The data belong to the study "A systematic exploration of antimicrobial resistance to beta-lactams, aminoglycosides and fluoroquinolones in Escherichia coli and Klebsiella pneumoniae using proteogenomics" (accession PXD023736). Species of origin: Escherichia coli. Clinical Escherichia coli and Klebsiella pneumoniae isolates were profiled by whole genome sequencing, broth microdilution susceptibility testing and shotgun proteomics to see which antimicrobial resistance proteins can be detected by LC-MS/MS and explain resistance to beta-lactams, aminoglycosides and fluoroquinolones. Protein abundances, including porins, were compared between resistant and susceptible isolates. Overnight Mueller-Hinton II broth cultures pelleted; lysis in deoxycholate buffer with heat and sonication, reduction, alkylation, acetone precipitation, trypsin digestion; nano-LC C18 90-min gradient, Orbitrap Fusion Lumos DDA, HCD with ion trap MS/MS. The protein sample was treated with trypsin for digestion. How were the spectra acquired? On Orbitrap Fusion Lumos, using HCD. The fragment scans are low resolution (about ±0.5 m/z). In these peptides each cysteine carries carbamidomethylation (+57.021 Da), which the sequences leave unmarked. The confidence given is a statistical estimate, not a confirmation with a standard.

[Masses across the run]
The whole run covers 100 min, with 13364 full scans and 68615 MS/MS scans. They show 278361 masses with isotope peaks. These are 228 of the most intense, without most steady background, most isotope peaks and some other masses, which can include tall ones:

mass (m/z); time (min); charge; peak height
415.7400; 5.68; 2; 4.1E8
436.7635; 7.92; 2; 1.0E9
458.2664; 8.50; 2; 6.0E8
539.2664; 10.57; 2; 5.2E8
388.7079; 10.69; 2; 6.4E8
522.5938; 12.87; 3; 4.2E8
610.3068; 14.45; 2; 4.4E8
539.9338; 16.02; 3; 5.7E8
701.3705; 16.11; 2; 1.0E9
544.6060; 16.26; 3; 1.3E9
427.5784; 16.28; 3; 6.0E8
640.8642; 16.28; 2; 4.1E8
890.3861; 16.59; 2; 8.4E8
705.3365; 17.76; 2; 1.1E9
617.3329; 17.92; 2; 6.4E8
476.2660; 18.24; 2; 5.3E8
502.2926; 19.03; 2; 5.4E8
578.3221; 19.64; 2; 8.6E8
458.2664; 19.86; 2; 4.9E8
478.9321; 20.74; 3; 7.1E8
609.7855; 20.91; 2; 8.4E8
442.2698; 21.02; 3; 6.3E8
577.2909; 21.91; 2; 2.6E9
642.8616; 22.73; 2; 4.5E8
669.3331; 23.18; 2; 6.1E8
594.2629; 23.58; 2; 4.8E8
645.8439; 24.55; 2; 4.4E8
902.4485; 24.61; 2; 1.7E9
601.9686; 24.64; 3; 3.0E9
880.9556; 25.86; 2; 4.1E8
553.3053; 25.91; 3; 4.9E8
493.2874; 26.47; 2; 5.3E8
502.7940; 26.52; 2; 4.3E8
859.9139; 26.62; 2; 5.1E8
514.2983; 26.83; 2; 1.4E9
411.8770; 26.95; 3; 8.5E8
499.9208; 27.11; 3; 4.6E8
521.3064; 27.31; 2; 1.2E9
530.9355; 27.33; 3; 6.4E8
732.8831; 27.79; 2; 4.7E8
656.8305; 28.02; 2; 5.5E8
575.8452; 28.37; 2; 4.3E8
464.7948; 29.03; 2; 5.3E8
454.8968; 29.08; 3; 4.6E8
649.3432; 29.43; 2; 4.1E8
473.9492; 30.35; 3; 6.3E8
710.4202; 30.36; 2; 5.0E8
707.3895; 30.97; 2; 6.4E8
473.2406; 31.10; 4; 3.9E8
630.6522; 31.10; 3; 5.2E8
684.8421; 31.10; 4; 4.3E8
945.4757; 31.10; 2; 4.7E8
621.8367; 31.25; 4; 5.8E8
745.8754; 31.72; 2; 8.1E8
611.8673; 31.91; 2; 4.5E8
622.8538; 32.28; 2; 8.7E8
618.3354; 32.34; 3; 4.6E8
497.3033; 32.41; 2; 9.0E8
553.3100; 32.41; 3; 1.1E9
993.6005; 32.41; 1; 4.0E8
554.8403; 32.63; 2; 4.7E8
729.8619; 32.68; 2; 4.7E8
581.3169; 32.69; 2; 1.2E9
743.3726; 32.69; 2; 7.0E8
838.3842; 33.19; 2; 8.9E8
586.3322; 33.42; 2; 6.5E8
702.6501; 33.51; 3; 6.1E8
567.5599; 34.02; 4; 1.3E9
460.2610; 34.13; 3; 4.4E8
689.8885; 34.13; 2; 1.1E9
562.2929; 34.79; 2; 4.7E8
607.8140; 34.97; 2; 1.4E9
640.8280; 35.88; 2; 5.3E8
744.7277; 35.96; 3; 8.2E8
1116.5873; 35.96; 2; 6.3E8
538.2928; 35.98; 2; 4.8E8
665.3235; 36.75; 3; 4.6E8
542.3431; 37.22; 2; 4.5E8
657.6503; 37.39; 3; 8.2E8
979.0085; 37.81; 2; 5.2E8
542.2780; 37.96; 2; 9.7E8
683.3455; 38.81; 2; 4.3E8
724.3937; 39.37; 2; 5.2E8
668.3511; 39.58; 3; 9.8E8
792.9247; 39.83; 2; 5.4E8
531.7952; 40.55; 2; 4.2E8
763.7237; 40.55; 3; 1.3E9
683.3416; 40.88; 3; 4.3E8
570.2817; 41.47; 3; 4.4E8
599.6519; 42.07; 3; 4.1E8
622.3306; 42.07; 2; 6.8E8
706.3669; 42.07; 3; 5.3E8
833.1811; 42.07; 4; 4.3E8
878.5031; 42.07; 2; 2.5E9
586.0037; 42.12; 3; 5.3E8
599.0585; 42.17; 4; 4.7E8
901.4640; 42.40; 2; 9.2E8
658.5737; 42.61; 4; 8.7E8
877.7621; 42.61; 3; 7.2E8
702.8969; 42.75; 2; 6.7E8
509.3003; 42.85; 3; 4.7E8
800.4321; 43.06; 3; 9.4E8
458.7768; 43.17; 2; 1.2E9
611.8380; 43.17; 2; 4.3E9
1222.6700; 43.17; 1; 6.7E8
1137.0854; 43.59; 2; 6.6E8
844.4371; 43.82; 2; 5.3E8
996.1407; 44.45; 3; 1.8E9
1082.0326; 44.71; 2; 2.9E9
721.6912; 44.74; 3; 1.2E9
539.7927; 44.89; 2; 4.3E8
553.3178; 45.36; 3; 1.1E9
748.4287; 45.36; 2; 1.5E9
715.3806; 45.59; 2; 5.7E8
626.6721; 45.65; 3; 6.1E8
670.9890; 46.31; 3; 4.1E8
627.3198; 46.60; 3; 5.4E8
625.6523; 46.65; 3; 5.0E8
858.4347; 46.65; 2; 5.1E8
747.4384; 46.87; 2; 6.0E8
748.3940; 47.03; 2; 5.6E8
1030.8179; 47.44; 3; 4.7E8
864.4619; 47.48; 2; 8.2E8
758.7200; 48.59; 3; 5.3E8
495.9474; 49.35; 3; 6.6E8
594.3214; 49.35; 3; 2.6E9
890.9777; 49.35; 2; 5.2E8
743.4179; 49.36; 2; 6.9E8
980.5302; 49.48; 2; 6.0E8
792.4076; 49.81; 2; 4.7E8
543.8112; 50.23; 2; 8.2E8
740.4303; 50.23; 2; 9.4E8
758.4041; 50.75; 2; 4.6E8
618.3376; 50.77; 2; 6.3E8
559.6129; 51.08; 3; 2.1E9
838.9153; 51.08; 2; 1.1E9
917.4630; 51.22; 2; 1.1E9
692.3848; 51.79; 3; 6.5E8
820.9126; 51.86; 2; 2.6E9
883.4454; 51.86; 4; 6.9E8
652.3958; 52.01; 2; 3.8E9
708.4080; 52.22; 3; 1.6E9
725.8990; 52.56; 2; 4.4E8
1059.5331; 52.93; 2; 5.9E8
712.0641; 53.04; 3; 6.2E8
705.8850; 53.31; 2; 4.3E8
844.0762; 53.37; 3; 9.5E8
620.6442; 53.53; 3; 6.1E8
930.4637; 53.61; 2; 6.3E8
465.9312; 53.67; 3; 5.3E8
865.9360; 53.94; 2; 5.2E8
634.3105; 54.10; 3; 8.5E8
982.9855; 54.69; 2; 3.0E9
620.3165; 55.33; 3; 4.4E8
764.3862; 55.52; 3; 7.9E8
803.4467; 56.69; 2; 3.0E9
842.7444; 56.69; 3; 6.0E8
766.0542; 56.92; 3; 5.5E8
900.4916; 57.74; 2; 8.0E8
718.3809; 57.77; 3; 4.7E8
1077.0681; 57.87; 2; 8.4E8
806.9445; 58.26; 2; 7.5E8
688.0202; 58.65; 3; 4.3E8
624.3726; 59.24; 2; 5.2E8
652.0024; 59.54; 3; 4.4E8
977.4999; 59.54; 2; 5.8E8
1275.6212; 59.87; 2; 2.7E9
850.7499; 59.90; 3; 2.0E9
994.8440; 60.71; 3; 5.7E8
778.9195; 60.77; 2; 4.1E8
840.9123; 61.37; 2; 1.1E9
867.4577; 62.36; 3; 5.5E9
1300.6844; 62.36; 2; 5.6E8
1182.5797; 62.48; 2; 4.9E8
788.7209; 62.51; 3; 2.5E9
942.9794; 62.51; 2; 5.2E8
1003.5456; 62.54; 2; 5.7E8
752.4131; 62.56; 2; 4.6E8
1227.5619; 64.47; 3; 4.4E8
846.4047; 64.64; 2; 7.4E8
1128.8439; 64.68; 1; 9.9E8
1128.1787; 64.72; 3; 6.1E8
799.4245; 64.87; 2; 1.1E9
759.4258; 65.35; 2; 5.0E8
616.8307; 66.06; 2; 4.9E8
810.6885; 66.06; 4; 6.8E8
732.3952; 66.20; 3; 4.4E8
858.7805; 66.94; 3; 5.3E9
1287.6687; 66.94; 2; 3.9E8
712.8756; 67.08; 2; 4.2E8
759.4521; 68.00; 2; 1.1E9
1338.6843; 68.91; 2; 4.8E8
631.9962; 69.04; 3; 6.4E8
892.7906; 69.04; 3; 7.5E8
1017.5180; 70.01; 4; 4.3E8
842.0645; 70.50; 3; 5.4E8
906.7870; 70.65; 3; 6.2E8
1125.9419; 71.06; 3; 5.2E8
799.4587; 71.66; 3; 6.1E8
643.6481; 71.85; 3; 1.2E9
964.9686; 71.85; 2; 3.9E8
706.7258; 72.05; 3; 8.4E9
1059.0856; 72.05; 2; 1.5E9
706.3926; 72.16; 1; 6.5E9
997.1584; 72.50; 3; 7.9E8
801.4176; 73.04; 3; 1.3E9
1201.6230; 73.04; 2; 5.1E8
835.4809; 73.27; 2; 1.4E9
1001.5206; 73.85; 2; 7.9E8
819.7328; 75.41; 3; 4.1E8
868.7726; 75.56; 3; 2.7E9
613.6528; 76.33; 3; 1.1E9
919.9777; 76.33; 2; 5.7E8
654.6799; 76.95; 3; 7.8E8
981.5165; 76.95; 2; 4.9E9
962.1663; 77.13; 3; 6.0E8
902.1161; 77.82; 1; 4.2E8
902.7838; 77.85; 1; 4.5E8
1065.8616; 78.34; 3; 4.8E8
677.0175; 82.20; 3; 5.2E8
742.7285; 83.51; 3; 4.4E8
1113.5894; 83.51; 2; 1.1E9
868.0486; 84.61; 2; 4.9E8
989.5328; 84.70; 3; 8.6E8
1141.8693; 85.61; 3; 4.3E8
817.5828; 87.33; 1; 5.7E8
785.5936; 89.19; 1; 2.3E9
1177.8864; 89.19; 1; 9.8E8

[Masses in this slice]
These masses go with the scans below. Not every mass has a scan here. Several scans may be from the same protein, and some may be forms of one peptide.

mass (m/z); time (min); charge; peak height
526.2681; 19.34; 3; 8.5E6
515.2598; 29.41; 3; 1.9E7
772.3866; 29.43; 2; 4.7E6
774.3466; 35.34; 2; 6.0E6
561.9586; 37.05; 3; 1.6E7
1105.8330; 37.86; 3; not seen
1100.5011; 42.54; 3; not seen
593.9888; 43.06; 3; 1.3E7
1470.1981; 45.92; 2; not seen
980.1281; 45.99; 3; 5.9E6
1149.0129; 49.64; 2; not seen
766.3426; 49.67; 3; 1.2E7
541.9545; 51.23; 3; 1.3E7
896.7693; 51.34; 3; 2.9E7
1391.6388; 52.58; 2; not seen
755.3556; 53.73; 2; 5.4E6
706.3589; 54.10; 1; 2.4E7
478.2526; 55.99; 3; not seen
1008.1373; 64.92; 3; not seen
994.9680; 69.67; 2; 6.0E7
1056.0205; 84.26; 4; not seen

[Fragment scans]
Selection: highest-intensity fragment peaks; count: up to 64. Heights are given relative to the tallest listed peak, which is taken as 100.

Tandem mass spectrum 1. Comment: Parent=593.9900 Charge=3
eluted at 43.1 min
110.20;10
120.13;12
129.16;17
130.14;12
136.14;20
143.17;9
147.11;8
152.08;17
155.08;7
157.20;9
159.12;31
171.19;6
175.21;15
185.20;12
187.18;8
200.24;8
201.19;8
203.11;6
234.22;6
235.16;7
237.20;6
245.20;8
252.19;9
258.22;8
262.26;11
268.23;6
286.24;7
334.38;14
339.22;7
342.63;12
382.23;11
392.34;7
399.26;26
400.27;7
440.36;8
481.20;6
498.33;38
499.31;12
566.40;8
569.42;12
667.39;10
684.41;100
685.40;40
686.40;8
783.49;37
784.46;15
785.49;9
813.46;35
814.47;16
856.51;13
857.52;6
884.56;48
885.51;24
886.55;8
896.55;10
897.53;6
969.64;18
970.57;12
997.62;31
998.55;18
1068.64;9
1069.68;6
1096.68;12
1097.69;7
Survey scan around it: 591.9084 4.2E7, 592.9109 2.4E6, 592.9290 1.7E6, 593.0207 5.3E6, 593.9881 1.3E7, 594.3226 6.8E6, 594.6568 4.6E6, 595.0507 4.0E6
Ion assignments:
mz,ion
175.21,y1
262.26,y2
399.26,y3
200.24,y3²⁺
498.33,y4
783.49,y6
392.34,y6²⁺
896.55,y7
440.36,b4
569.42,b5
813.46,b7
884.56,b8
997.62,b9
157.20,y1-H2O
245.20,y2-NH3
382.23,y3-NH3
252.19,b2-H2O
129.16,a1
667.39,b6-NH3 or y5-NH3
684.41,y5 or b6
1096.68,y9 or b10
110.20,imm H
159.12,imm W
400.27,y3 iso1
784.46,y6 iso1
814.47,b7 iso1
885.51,b8 iso1
897.53,y7 iso1
998.55,b9 iso1
Proposed peptides:
1. RLGIEDEALVWVHSR (confident)

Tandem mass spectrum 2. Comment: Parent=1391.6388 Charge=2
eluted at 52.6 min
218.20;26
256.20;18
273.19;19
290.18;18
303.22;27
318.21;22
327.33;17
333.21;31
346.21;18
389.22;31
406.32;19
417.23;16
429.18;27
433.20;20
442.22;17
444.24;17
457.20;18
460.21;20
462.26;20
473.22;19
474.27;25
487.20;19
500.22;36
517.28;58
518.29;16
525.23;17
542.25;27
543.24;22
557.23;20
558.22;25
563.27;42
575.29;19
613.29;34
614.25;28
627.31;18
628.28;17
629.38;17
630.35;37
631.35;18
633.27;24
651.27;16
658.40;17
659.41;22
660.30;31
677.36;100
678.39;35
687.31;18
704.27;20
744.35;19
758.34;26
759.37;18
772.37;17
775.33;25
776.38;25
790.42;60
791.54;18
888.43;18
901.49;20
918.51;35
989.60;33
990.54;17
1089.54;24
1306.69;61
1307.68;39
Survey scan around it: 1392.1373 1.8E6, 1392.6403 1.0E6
Ion assignments:
mz,ion
218.20,y2
333.21,y3
462.26,y4
563.27,y5
677.36,y6
790.42,y7
918.51,y8
989.60,y9
1306.69,y12
651.27,b6
444.24,y4-H2O
660.30,y6-NH3
901.49,y8-NH3
473.22,b5-H2O
474.27,b5-NH3
633.27,b6-H2O
704.27,b7-H2O
775.33,b8-H2O
888.43,b9-H2O
678.39,y6 iso1
791.54,y7 iso1
990.54,y9 iso1
1307.68,y12 iso1
Proposed peptides:
1. SMTGNCAALAALADEPGYAQINTEDAK (probable)

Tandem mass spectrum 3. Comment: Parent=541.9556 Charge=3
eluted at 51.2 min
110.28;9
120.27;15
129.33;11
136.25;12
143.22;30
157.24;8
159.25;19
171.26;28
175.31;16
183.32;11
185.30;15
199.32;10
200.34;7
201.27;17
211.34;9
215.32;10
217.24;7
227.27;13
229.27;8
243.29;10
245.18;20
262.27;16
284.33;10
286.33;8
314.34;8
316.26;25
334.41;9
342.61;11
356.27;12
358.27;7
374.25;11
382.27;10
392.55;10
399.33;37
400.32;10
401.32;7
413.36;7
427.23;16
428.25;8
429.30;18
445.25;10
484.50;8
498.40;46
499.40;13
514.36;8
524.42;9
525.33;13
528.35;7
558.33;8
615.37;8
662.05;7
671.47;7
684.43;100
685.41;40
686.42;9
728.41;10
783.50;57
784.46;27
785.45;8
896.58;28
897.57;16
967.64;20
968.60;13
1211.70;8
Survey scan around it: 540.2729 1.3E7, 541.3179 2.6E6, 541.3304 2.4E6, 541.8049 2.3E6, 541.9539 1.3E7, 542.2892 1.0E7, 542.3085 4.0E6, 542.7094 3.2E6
Compared with scan 1, this peptide measures about 156.10 Da lighter. Shared peaks include that scan's y1, y2, y3, y4, y6, y6²⁺ and y7. Moved by the same mass: scan 1's b4 to 284.33 (b3 here), b5 to 413.36 (b4 here), b8 to 728.41 (b7 here).
Ion assignments:
mz,ion
175.31,y1
262.27,y2
399.33,y3
498.40,y4
684.43,y5
783.50,y6
392.55,y6²⁺
896.58,y7
967.64,y8
484.50,y8²⁺
1211.70,y10
171.26,b2
284.33,b3
413.36,b4
528.35,b5
728.41,b7
157.24,y1-H2O
245.18,y2-NH3
382.27,y3-NH3
662.05,y11-H2O²⁺
143.22,a2
110.28,imm H
159.25,imm W
400.32,y3 iso1
499.40,y4 iso1
685.41,y5 iso1
784.46,y6 iso1
897.57,y7 iso1
968.60,y8 iso1
Proposed peptides:
1. LGIEDEALVWVHSR (confident)

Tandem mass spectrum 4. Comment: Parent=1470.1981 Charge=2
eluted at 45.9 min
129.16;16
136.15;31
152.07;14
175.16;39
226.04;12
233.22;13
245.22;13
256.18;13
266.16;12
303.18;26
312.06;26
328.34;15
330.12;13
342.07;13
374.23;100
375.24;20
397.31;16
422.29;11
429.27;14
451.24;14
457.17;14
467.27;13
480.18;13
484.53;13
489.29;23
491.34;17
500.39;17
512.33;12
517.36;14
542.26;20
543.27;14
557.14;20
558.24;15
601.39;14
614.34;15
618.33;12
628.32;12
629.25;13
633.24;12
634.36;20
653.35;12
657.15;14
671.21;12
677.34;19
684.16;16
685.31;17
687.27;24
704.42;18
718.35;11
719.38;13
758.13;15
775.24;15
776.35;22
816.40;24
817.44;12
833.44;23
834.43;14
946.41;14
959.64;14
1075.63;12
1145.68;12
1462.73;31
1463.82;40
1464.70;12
Ion assignments:
mz,ion
175.16,y1
303.18,y2
374.23,y3
489.29,y4
618.33,y5
719.38,y6
833.44,y7
946.41,y8
1145.68,y10
1462.73,y13
491.34,b5
816.40,y7-NH3
633.24,b6-H2O
775.24,b8-H2O
776.35,b8-NH3
136.15,imm Y
375.24,y3 iso1
817.44,y7-NH3 iso1
834.43,y7 iso1
Proposed peptides:
1. SMTGNCAALAALADEPGYAQINTEDAKR picked at isotope +1 (likely)
2. SMTGNCAALAALADEPGYAQ[Deamidated]INTEDAKR (unlikely)
3. SMTGNCAALAALADEPGYAQIN[Deamidated]TEDAKR (unlikely)
Deamidation and a 13C precursor both add about 1 Da.

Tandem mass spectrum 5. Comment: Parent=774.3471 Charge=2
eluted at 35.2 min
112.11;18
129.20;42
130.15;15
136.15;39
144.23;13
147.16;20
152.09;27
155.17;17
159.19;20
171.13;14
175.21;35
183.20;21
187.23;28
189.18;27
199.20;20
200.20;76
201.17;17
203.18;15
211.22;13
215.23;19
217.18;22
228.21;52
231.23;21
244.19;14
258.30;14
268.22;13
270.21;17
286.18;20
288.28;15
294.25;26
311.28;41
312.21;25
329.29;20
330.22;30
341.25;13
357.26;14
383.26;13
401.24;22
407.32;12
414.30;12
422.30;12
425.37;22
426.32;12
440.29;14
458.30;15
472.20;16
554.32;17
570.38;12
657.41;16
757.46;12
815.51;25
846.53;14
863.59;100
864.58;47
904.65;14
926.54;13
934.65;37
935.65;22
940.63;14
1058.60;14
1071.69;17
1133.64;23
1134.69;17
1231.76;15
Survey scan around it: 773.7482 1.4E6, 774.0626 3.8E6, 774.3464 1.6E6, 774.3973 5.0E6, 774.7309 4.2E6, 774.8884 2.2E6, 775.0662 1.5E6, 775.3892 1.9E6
Ion assignments:
mz,ion
147.16,y1
294.25,y2
407.32,y3
570.38,y4
657.41,y5
815.51,y7
1058.60,y9
217.18,b2
129.20,y1-H2O
926.54,y8-NH3
199.20,b2-H2O
286.18,b3-H2O
401.24,b4-H2O
472.20,b5-H2O
189.18,a2
136.15,imm Y
Proposed peptides:
1. DTSDADQGTSYLFK (confident)

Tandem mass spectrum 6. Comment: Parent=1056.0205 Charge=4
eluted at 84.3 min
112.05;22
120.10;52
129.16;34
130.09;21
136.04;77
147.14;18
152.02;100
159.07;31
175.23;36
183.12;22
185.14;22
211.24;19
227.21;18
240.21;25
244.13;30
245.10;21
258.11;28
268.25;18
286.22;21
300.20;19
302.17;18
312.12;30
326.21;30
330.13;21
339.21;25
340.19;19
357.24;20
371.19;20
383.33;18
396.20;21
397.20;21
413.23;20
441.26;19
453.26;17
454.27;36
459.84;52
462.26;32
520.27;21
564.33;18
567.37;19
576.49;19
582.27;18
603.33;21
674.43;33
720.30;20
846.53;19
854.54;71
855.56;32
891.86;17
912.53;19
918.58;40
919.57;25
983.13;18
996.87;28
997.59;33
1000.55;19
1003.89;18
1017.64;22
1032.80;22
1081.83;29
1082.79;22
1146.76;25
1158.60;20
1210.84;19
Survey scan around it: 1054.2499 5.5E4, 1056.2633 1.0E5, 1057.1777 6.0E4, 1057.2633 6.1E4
Ion assignments:
mz,ion
175.23,y1
462.26,y4
674.43,y6
918.58,y8
459.84,y8²⁺
1032.80,y18²⁺
258.11,b2
520.27,b4
357.24,y3-H2O
240.21,b2-H2O
603.33,b5-H2O
1081.83,y9 or y19²⁺
1210.84,y10 or b21-H2O²⁺
120.10,imm F
136.04,imm Y
159.07,imm W
919.57,y8 iso1
Proposed peptides:
1. EKFDTPNGLAQFFTCDWVAPIDKLTDEYPM[Oxidation]VLSTVR picked at isotope +1 (possible)
2. EKFDTPN[Deamidated]GLAQFFTCDWVAPIDKLTDEYPM[Oxidation]VLSTVR (unlikely)
Deamidation and a 13C precursor both add about 1 Da.

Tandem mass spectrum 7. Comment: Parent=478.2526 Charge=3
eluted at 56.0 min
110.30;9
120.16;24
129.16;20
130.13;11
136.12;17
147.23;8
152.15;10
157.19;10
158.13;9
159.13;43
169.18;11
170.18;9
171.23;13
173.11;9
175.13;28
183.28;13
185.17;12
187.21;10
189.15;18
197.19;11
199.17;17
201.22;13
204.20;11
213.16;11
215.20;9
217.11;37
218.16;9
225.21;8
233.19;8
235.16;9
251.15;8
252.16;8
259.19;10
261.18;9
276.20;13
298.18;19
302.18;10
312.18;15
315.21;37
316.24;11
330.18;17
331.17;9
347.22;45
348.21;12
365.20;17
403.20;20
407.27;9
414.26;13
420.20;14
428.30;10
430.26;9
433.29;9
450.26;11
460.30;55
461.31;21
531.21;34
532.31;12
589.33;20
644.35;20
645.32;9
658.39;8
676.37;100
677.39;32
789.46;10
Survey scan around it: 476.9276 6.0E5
Ion assignments:
mz,ion
175.13,y1
276.20,y2
347.22,y3
460.30,y4
589.33,y5
676.37,y6
789.46,y7
217.11,b2
403.20,b3
531.21,b4
644.35,b5
259.19,y2-NH3
189.15,a2
159.13,imm W
461.31,y4 iso1
532.31,b4 iso1
645.32,b5 iso1
677.39,y6 iso1
Proposed peptides:
1. TDWQIISEIATR (confident)

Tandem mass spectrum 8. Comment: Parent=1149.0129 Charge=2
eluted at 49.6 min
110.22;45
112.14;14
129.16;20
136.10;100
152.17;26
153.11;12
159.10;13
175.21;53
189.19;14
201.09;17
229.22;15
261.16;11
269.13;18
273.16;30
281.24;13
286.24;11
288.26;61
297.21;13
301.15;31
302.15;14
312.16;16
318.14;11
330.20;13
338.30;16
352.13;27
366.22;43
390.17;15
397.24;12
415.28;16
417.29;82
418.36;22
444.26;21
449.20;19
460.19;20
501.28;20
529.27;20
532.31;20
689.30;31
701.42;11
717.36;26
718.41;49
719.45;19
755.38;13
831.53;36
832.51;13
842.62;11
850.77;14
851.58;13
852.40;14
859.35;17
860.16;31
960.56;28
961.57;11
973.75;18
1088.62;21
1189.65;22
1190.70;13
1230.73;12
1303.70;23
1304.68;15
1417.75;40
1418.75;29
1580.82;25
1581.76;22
Ion assignments:
mz,ion
175.21,y1
288.26,y2
417.29,y3
532.31,y4
718.41,y5
831.53,y6
960.56,y7
1088.62,y8
1189.65,y9
1303.70,y10
1417.75,y11
1580.82,y12
973.75,y15²⁺
189.19,b2
352.13,b3
449.20,b4
717.36,b6
701.42,y5-NH3
689.30,a6
852.40,a7
110.22,imm H
136.10,imm Y
159.10,imm W
418.36,y3 iso1
719.45,y5 iso1
832.51,y6 iso1
961.57,y7 iso1
1190.70,y9 iso1
1304.68,y10 iso1
1418.75,y11 iso1
1581.76,y12 iso1
Proposed peptides:
1. MGYPMHYNNTQEIWDELR (confident)

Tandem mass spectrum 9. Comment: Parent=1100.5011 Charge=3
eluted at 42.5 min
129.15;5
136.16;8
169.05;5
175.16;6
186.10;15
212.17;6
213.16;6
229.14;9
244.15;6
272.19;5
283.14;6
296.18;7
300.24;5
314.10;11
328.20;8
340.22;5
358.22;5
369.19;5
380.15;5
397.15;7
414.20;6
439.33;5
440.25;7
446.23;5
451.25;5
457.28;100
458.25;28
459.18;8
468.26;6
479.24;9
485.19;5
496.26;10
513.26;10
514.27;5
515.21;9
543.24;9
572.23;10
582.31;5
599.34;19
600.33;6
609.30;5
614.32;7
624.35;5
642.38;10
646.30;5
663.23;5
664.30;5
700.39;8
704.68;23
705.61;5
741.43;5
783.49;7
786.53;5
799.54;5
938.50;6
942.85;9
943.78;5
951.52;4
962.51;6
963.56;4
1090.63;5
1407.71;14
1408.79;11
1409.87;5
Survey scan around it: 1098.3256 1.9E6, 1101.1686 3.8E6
Ion assignments:
mz,ion
175.16,y1
457.28,y4
229.14,y4²⁺
572.23,y5
700.39,y6
799.54,y7
962.51,y8
1090.63,y9
1407.71,y12
704.68,y12²⁺
942.85,y16²⁺
186.10,b2
300.24,b3
414.20,b4
513.26,b5
439.33,y4-H2O
440.25,y4-NH3
169.05,b2-NH3
283.14,b3-NH3
397.15,b4-NH3
496.26,b5-NH3
624.35,b6-NH3
136.16,imm Y
458.25,y4 iso1
963.56,y8 iso1
1408.79,y12 iso1
Proposed peptides:
1. GQNNVQGACDMGALPDTYPGYQYVKDPANR (probable)

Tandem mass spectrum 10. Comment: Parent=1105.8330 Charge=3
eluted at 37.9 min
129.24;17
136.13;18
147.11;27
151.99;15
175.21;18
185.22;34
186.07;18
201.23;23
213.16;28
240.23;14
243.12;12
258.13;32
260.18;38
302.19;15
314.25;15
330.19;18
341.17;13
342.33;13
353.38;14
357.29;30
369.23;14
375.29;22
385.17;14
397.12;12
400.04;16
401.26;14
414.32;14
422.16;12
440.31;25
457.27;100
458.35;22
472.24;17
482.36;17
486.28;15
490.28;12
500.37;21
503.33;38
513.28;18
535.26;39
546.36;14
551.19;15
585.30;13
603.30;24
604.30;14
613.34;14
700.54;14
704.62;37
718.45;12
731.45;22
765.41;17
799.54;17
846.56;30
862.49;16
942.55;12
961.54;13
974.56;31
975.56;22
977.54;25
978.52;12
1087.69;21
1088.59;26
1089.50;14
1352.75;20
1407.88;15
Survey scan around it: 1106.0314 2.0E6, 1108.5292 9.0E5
Relative to scan 9, this peptide measures about 16.00 Da heavier. The peaks in common include that scan's b5, y1, y4, y6, y7, y12, y12²⁺ and y16²⁺.
Ion assignments:
mz,ion
175.21,y1
457.27,y4
700.54,y6
799.54,y7
1407.88,y12
704.62,y12²⁺
942.55,y16²⁺
414.32,b4
513.28,b5
765.41,b15²⁺
440.31,y4-NH3
397.12,b4-NH3
613.34,a6
136.13,imm Y
458.35,y4 iso1
Proposed peptides:
1. GQNNVQGACDM[Oxidation]GALPDTYPGYQYVKDPANR (probable)

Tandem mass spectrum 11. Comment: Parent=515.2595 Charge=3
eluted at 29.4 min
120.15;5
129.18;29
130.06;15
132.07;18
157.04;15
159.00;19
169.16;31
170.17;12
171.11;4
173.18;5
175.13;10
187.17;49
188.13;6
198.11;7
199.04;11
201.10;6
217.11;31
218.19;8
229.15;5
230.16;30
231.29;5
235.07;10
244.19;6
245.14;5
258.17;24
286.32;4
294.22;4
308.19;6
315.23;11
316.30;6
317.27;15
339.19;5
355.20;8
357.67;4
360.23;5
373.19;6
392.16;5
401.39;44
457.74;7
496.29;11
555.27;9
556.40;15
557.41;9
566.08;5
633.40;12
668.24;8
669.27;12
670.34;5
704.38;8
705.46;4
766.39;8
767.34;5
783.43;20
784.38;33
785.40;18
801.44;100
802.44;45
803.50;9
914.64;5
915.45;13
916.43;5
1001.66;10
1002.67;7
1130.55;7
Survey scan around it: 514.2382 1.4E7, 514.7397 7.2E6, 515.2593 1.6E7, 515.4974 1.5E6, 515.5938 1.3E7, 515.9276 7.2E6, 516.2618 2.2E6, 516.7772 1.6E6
Ion assignments:
mz,ion
175.13,y1
198.11,y3²⁺
496.29,y4
633.40,y5
317.27,y5²⁺
704.38,y6
801.44,y7
401.39,y7²⁺
914.64,y8
457.74,y8²⁺
1001.66,y9
1130.55,y10
258.17,b2
315.23,b3
783.43,y7-H2O
784.38,y7-NH3
230.16,a2
159.00,imm W
705.46,y6 iso1
785.40,y7-NH3 iso1
802.44,y7 iso1
1002.67,y9 iso1
Proposed peptides:
1. AWGVESLPAHTGYR (confident)

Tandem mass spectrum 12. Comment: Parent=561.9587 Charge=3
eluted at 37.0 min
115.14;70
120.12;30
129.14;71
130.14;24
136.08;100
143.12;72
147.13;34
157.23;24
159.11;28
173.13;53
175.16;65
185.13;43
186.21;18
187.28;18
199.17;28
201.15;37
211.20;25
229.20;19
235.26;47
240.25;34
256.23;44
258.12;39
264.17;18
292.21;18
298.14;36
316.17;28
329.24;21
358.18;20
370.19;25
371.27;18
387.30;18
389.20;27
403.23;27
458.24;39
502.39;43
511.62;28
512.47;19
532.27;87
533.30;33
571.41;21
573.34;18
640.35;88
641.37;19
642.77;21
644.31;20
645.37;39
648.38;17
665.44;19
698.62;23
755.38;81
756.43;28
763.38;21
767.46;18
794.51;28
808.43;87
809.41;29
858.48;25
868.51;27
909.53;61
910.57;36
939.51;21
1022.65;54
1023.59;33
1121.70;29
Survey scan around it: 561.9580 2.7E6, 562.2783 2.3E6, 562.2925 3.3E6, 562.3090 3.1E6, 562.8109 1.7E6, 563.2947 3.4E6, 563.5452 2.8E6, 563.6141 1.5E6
Ion assignments:
mz,ion
147.13,y1
502.39,y4
665.44,y5
794.51,y6
909.53,y7
1022.65,y8
1121.70,y9
642.77,y10²⁺
143.12,b2
129.14,y1-H2O
648.38,y5-NH3
644.31,b6-H2O
645.37,b6-NH3
115.14,a2
136.08,imm Y
910.57,y7 iso1
1023.59,y8 iso1
Proposed peptides:
1. AAEQYVIDEYNKLK (confident)

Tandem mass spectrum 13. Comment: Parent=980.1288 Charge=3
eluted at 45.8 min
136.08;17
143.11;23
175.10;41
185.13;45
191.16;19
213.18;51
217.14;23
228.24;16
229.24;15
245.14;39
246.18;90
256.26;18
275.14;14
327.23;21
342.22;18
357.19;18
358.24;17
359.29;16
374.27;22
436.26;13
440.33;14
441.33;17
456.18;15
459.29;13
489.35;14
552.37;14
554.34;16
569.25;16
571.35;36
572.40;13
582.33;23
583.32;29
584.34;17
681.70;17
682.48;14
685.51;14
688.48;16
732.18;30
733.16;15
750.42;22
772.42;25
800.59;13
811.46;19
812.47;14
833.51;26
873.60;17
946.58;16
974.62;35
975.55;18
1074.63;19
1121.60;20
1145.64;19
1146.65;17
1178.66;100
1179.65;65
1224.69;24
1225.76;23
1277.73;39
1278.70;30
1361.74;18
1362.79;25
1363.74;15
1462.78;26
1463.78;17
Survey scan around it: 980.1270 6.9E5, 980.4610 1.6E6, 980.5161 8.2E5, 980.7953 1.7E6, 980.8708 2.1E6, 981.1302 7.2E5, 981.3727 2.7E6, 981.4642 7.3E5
Against scan 2, this peptide measures about 156.10 Da heavier. Shifted by that mass: that scan's y2 to 374.27 (y3 here), y3 to 489.35 (y4 here), y6 to 833.51 (y7 here), y7 to 946.58 (y8 here), y8 to 1074.63 (y9 here).
Ion assignments:
mz,ion
175.10,y1
374.27,y3
489.35,y4
245.14,y4²⁺
833.51,y7
946.58,y8
1074.63,y9
1145.64,y10
1462.78,y13
732.18,y13²⁺
1224.69,y23²⁺
246.18,b5²⁺
357.19,y3-NH3
191.16,a2
136.08,imm Y
1146.65,y10 iso1
1463.78,y13 iso1
Proposed peptides:
1. SMTGNCAALAALADEPGYAQINTEDAKR (probable)

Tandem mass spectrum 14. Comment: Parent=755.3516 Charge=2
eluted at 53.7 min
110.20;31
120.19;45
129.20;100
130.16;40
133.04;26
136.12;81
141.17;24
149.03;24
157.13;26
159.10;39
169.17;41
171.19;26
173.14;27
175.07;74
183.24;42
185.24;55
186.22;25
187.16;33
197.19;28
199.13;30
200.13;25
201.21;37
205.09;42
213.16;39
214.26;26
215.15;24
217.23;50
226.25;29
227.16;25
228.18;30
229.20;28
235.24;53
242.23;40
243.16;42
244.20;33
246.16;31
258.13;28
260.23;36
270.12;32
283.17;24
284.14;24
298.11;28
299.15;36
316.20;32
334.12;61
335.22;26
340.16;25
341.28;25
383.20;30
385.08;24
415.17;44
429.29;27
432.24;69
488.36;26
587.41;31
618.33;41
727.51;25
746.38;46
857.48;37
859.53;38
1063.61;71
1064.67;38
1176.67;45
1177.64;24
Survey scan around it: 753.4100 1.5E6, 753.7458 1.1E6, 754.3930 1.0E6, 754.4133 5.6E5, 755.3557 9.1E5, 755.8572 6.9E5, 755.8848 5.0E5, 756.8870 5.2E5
Ion assignments:
mz,ion
175.07,y1
335.22,y2
432.24,y3
618.33,y4
859.53,y6
1063.61,y8
1176.67,y9
205.09,b2
334.12,b3
157.13,y1-H2O
187.16,b2-H2O
316.20,b3-H2O
429.29,b4-H2O
120.19,imm F
159.10,imm W
1064.67,y8 iso1
1177.64,y9 iso1
Proposed peptides:
1. M[Oxidation]GELGFIQWPCR (confident)

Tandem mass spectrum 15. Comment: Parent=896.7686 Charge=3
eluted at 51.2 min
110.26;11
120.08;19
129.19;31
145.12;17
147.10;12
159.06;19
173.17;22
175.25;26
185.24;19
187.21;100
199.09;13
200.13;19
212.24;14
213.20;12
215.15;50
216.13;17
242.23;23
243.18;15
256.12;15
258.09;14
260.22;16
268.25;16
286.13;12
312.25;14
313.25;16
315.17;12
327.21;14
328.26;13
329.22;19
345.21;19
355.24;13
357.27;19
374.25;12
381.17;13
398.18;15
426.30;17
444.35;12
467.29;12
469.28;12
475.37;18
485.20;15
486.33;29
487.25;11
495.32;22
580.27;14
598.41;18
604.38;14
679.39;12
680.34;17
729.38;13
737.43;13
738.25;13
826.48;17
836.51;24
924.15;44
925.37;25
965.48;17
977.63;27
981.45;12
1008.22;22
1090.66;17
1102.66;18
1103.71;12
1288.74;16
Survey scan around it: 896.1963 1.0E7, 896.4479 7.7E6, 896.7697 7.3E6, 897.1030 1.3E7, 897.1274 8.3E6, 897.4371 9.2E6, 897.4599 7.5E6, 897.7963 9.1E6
Ion assignments:
mz,ion
175.25,y1
680.34,y6
836.51,y8
965.48,y9
1102.66,y10
1288.74,y12
924.15,y17²⁺
173.17,b2
260.22,b3
242.23,b3-H2O
313.25,b4-H2O
598.41,b7-H2O
145.12,a2
729.38,b8 or b15²⁺
110.26,imm H
120.08,imm F
159.06,imm W
1103.71,y10 iso1
Proposed peptides:
1. TASAADVILPSTSWGEHEGVFTAADR (confident)

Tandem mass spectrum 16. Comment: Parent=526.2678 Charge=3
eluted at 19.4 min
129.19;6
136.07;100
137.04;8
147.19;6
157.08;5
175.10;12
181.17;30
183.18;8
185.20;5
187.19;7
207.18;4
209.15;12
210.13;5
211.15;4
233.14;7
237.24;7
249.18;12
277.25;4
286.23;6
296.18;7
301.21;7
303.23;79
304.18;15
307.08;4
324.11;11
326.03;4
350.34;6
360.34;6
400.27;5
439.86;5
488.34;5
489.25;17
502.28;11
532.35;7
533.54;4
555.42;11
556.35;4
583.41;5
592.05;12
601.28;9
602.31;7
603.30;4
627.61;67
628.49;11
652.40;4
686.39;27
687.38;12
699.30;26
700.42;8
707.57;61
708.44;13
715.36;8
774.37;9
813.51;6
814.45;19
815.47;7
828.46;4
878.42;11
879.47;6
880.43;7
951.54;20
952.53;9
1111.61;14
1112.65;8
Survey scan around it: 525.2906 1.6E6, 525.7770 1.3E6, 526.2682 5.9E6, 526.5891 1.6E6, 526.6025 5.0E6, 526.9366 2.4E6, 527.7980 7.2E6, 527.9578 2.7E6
Ion assignments:
mz,ion
175.10,y1
303.23,y2
489.25,y4
699.30,y6
350.34,y6²⁺
828.46,y7
592.05,y10²⁺
627.61,y11²⁺
707.57,y12²⁺
324.11,b2
878.42,b7
439.86,b7²⁺
488.34,b8²⁺
157.08,y1-H2O
286.23,y2-NH3
400.27,y3-H2O
296.18,a2
136.07,imm Y
700.42,y6 iso1
879.47,b7 iso1
Proposed peptides:
1. YCAVRVEPIADQR (confident)

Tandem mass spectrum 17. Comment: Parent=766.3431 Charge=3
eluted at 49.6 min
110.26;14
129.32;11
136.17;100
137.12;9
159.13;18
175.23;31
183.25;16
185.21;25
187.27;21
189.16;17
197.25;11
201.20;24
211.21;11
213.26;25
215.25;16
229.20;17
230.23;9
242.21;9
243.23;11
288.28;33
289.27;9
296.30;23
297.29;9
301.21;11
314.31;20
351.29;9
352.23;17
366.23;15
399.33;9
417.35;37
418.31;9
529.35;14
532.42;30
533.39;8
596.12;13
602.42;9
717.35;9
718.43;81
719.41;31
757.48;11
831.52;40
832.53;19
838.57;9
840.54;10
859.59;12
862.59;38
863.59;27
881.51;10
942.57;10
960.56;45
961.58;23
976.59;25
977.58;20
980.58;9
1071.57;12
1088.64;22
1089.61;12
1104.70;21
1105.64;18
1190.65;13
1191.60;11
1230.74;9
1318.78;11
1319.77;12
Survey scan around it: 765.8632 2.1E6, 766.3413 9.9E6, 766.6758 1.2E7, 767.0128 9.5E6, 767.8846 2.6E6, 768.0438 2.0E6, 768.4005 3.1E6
The same neutral mass as scan 8, in a different charge state and at about the same time. The peaks in common include scan 8's y1, y2, y3, y4, y5, y6, y7 and y8.
Ion assignments:
mz,ion
175.23,y1
288.28,y2
417.35,y3
532.42,y4
718.43,y5
831.52,y6
960.56,y7
1088.64,y8
859.59,y13²⁺
189.16,b2
352.23,b3
717.35,b6
399.33,y3-H2O
942.57,y7-H2O
1071.57,y8-NH3
110.26,imm H
136.17,imm Y
159.13,imm W
418.31,y3 iso1
533.39,y4 iso1
719.41,y5 iso1
832.53,y6 iso1
961.58,y7 iso1
1089.61,y8 iso1
Proposed peptides:
1. MGYPMHYNNTQEIWDELR (confident)

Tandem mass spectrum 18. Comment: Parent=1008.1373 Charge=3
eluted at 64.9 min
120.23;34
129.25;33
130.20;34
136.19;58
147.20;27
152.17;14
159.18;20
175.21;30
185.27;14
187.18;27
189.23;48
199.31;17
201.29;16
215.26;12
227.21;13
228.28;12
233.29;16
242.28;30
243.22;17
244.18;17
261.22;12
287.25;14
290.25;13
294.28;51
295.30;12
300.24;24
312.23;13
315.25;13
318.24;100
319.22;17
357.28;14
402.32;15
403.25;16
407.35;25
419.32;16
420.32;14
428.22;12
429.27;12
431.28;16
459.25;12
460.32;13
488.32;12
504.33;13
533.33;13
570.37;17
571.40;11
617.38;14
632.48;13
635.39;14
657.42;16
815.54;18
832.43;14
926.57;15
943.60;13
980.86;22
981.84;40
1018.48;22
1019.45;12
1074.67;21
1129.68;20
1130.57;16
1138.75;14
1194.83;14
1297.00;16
Relative to scan 5, the neutral mass is about 1474.71 Da heavier. Shared peaks include scan 5's y1, y2, y3, y4, y5 and y7.
Ion assignments:
mz,ion
147.20,y1
294.28,y2
407.35,y3
570.37,y4
657.42,y5
815.54,y7
943.60,y8
1129.68,y10
1194.83,y20²⁺
1297.00,y22²⁺
189.23,b2
318.24,b3
431.28,b4
488.32,b5
635.39,b6
129.25,y1-H2O
130.20,y1-NH3
926.57,y8-NH3
300.24,b3-H2O
617.38,b6-H2O
290.25,a3
403.25,a4
460.32,a5
120.23,imm F
136.19,imm Y
159.18,imm W
1130.57,y10 iso1
Proposed peptides:
1. MGELGFIQWPCRDTSDADQGTSYLFK (probable)

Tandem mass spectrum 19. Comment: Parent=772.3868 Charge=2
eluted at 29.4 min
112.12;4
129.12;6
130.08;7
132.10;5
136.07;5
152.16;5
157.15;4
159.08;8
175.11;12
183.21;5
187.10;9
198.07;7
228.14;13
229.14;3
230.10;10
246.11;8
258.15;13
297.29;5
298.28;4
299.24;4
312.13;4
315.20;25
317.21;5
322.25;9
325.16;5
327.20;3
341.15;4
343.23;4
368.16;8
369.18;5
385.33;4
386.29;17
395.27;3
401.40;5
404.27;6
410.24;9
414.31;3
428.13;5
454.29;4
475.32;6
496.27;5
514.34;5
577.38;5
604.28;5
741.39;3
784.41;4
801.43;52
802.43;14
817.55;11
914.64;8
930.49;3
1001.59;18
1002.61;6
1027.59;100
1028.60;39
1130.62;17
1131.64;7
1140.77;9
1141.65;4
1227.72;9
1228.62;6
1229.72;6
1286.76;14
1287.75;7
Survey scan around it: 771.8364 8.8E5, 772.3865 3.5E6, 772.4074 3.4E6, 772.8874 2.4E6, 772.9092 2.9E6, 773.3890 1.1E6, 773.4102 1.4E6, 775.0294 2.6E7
Same neutral mass as scan 11, at another charge and at about the same time. The peaks in common include scan 11's b3, y1, y4, y7, y7²⁺, y8, y9 and y10.
Ion assignments:
mz,ion
175.11,y1
395.27,y3
496.27,y4
801.43,y7
401.40,y7²⁺
914.64,y8
1001.59,y9
1130.62,y10
1286.76,y12
258.15,b2
315.20,b3
414.31,b4
157.15,y1-H2O
784.41,y7-NH3
297.29,b3-H2O
230.10,a2
386.29,a4
136.07,imm Y
159.08,imm W
802.43,y7 iso1
1002.61,y9 iso1
1287.75,y12 iso1
Proposed peptides:
1. AWGVESLPAHTGYR (confident)

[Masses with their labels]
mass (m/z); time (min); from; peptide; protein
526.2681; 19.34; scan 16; YCAVRVEPIADQR; fdhF
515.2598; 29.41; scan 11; AWGVESLPAHTGYR; fdhF
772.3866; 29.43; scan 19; AWGVESLPAHTGYR; fdhF
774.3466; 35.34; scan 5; DTSDADQGTSYLFK; fdhF
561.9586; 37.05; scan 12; AAEQYVIDEYNKLK; fdhF
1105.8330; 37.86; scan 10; GQNNVQGACDM[Oxidation]GALPDTYPGYQYVKDPANR; fdhF
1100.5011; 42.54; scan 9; GQNNVQGACDMGALPDTYPGYQYVKDPANR; fdhF
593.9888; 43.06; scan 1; RLGIEDEALVWVHSR; fdhF
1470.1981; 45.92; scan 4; SMTGNCAALAALADEPGYAQINTEDAKR picked at isotope +1 (uncertain); fdhF
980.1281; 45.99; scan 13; SMTGNCAALAALADEPGYAQINTEDAKR; fdhF
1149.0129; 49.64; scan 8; MGYPMHYNNTQEIWDELR; fdhF
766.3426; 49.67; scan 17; MGYPMHYNNTQEIWDELR; fdhF
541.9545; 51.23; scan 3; LGIEDEALVWVHSR; fdhF
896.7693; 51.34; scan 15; TASAADVILPSTSWGEHEGVFTAADR; fdhF
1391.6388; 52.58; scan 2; SMTGNCAALAALADEPGYAQINTEDAK; fdhF
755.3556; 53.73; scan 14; M[Oxidation]GELGFIQWPCR; fdhF
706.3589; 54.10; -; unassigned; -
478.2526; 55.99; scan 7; TDWQIISEIATR; fdhF
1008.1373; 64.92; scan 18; MGELGFIQWPCRDTSDADQGTSYLFK; fdhF
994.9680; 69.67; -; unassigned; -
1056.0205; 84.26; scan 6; EKFDTPNGLAQFFTCDWVAPIDKLTDEYPM[Oxidation]VLSTVR picked at isotope +1 (uncertain); fdhF

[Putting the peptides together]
- Scans 1, 2, 3, 4, 5, 6, 7, 8, 9, 10, 11, 12, 13, 14, 15, 16, 17, 18 and 19: 15 peptides of Formate dehydrogenase H (fdhF, P07658). These scans cover residues 334-363, 369-382, 435-460, 477-506, 520-581, 590-631 and 680-706 of its 715 residues.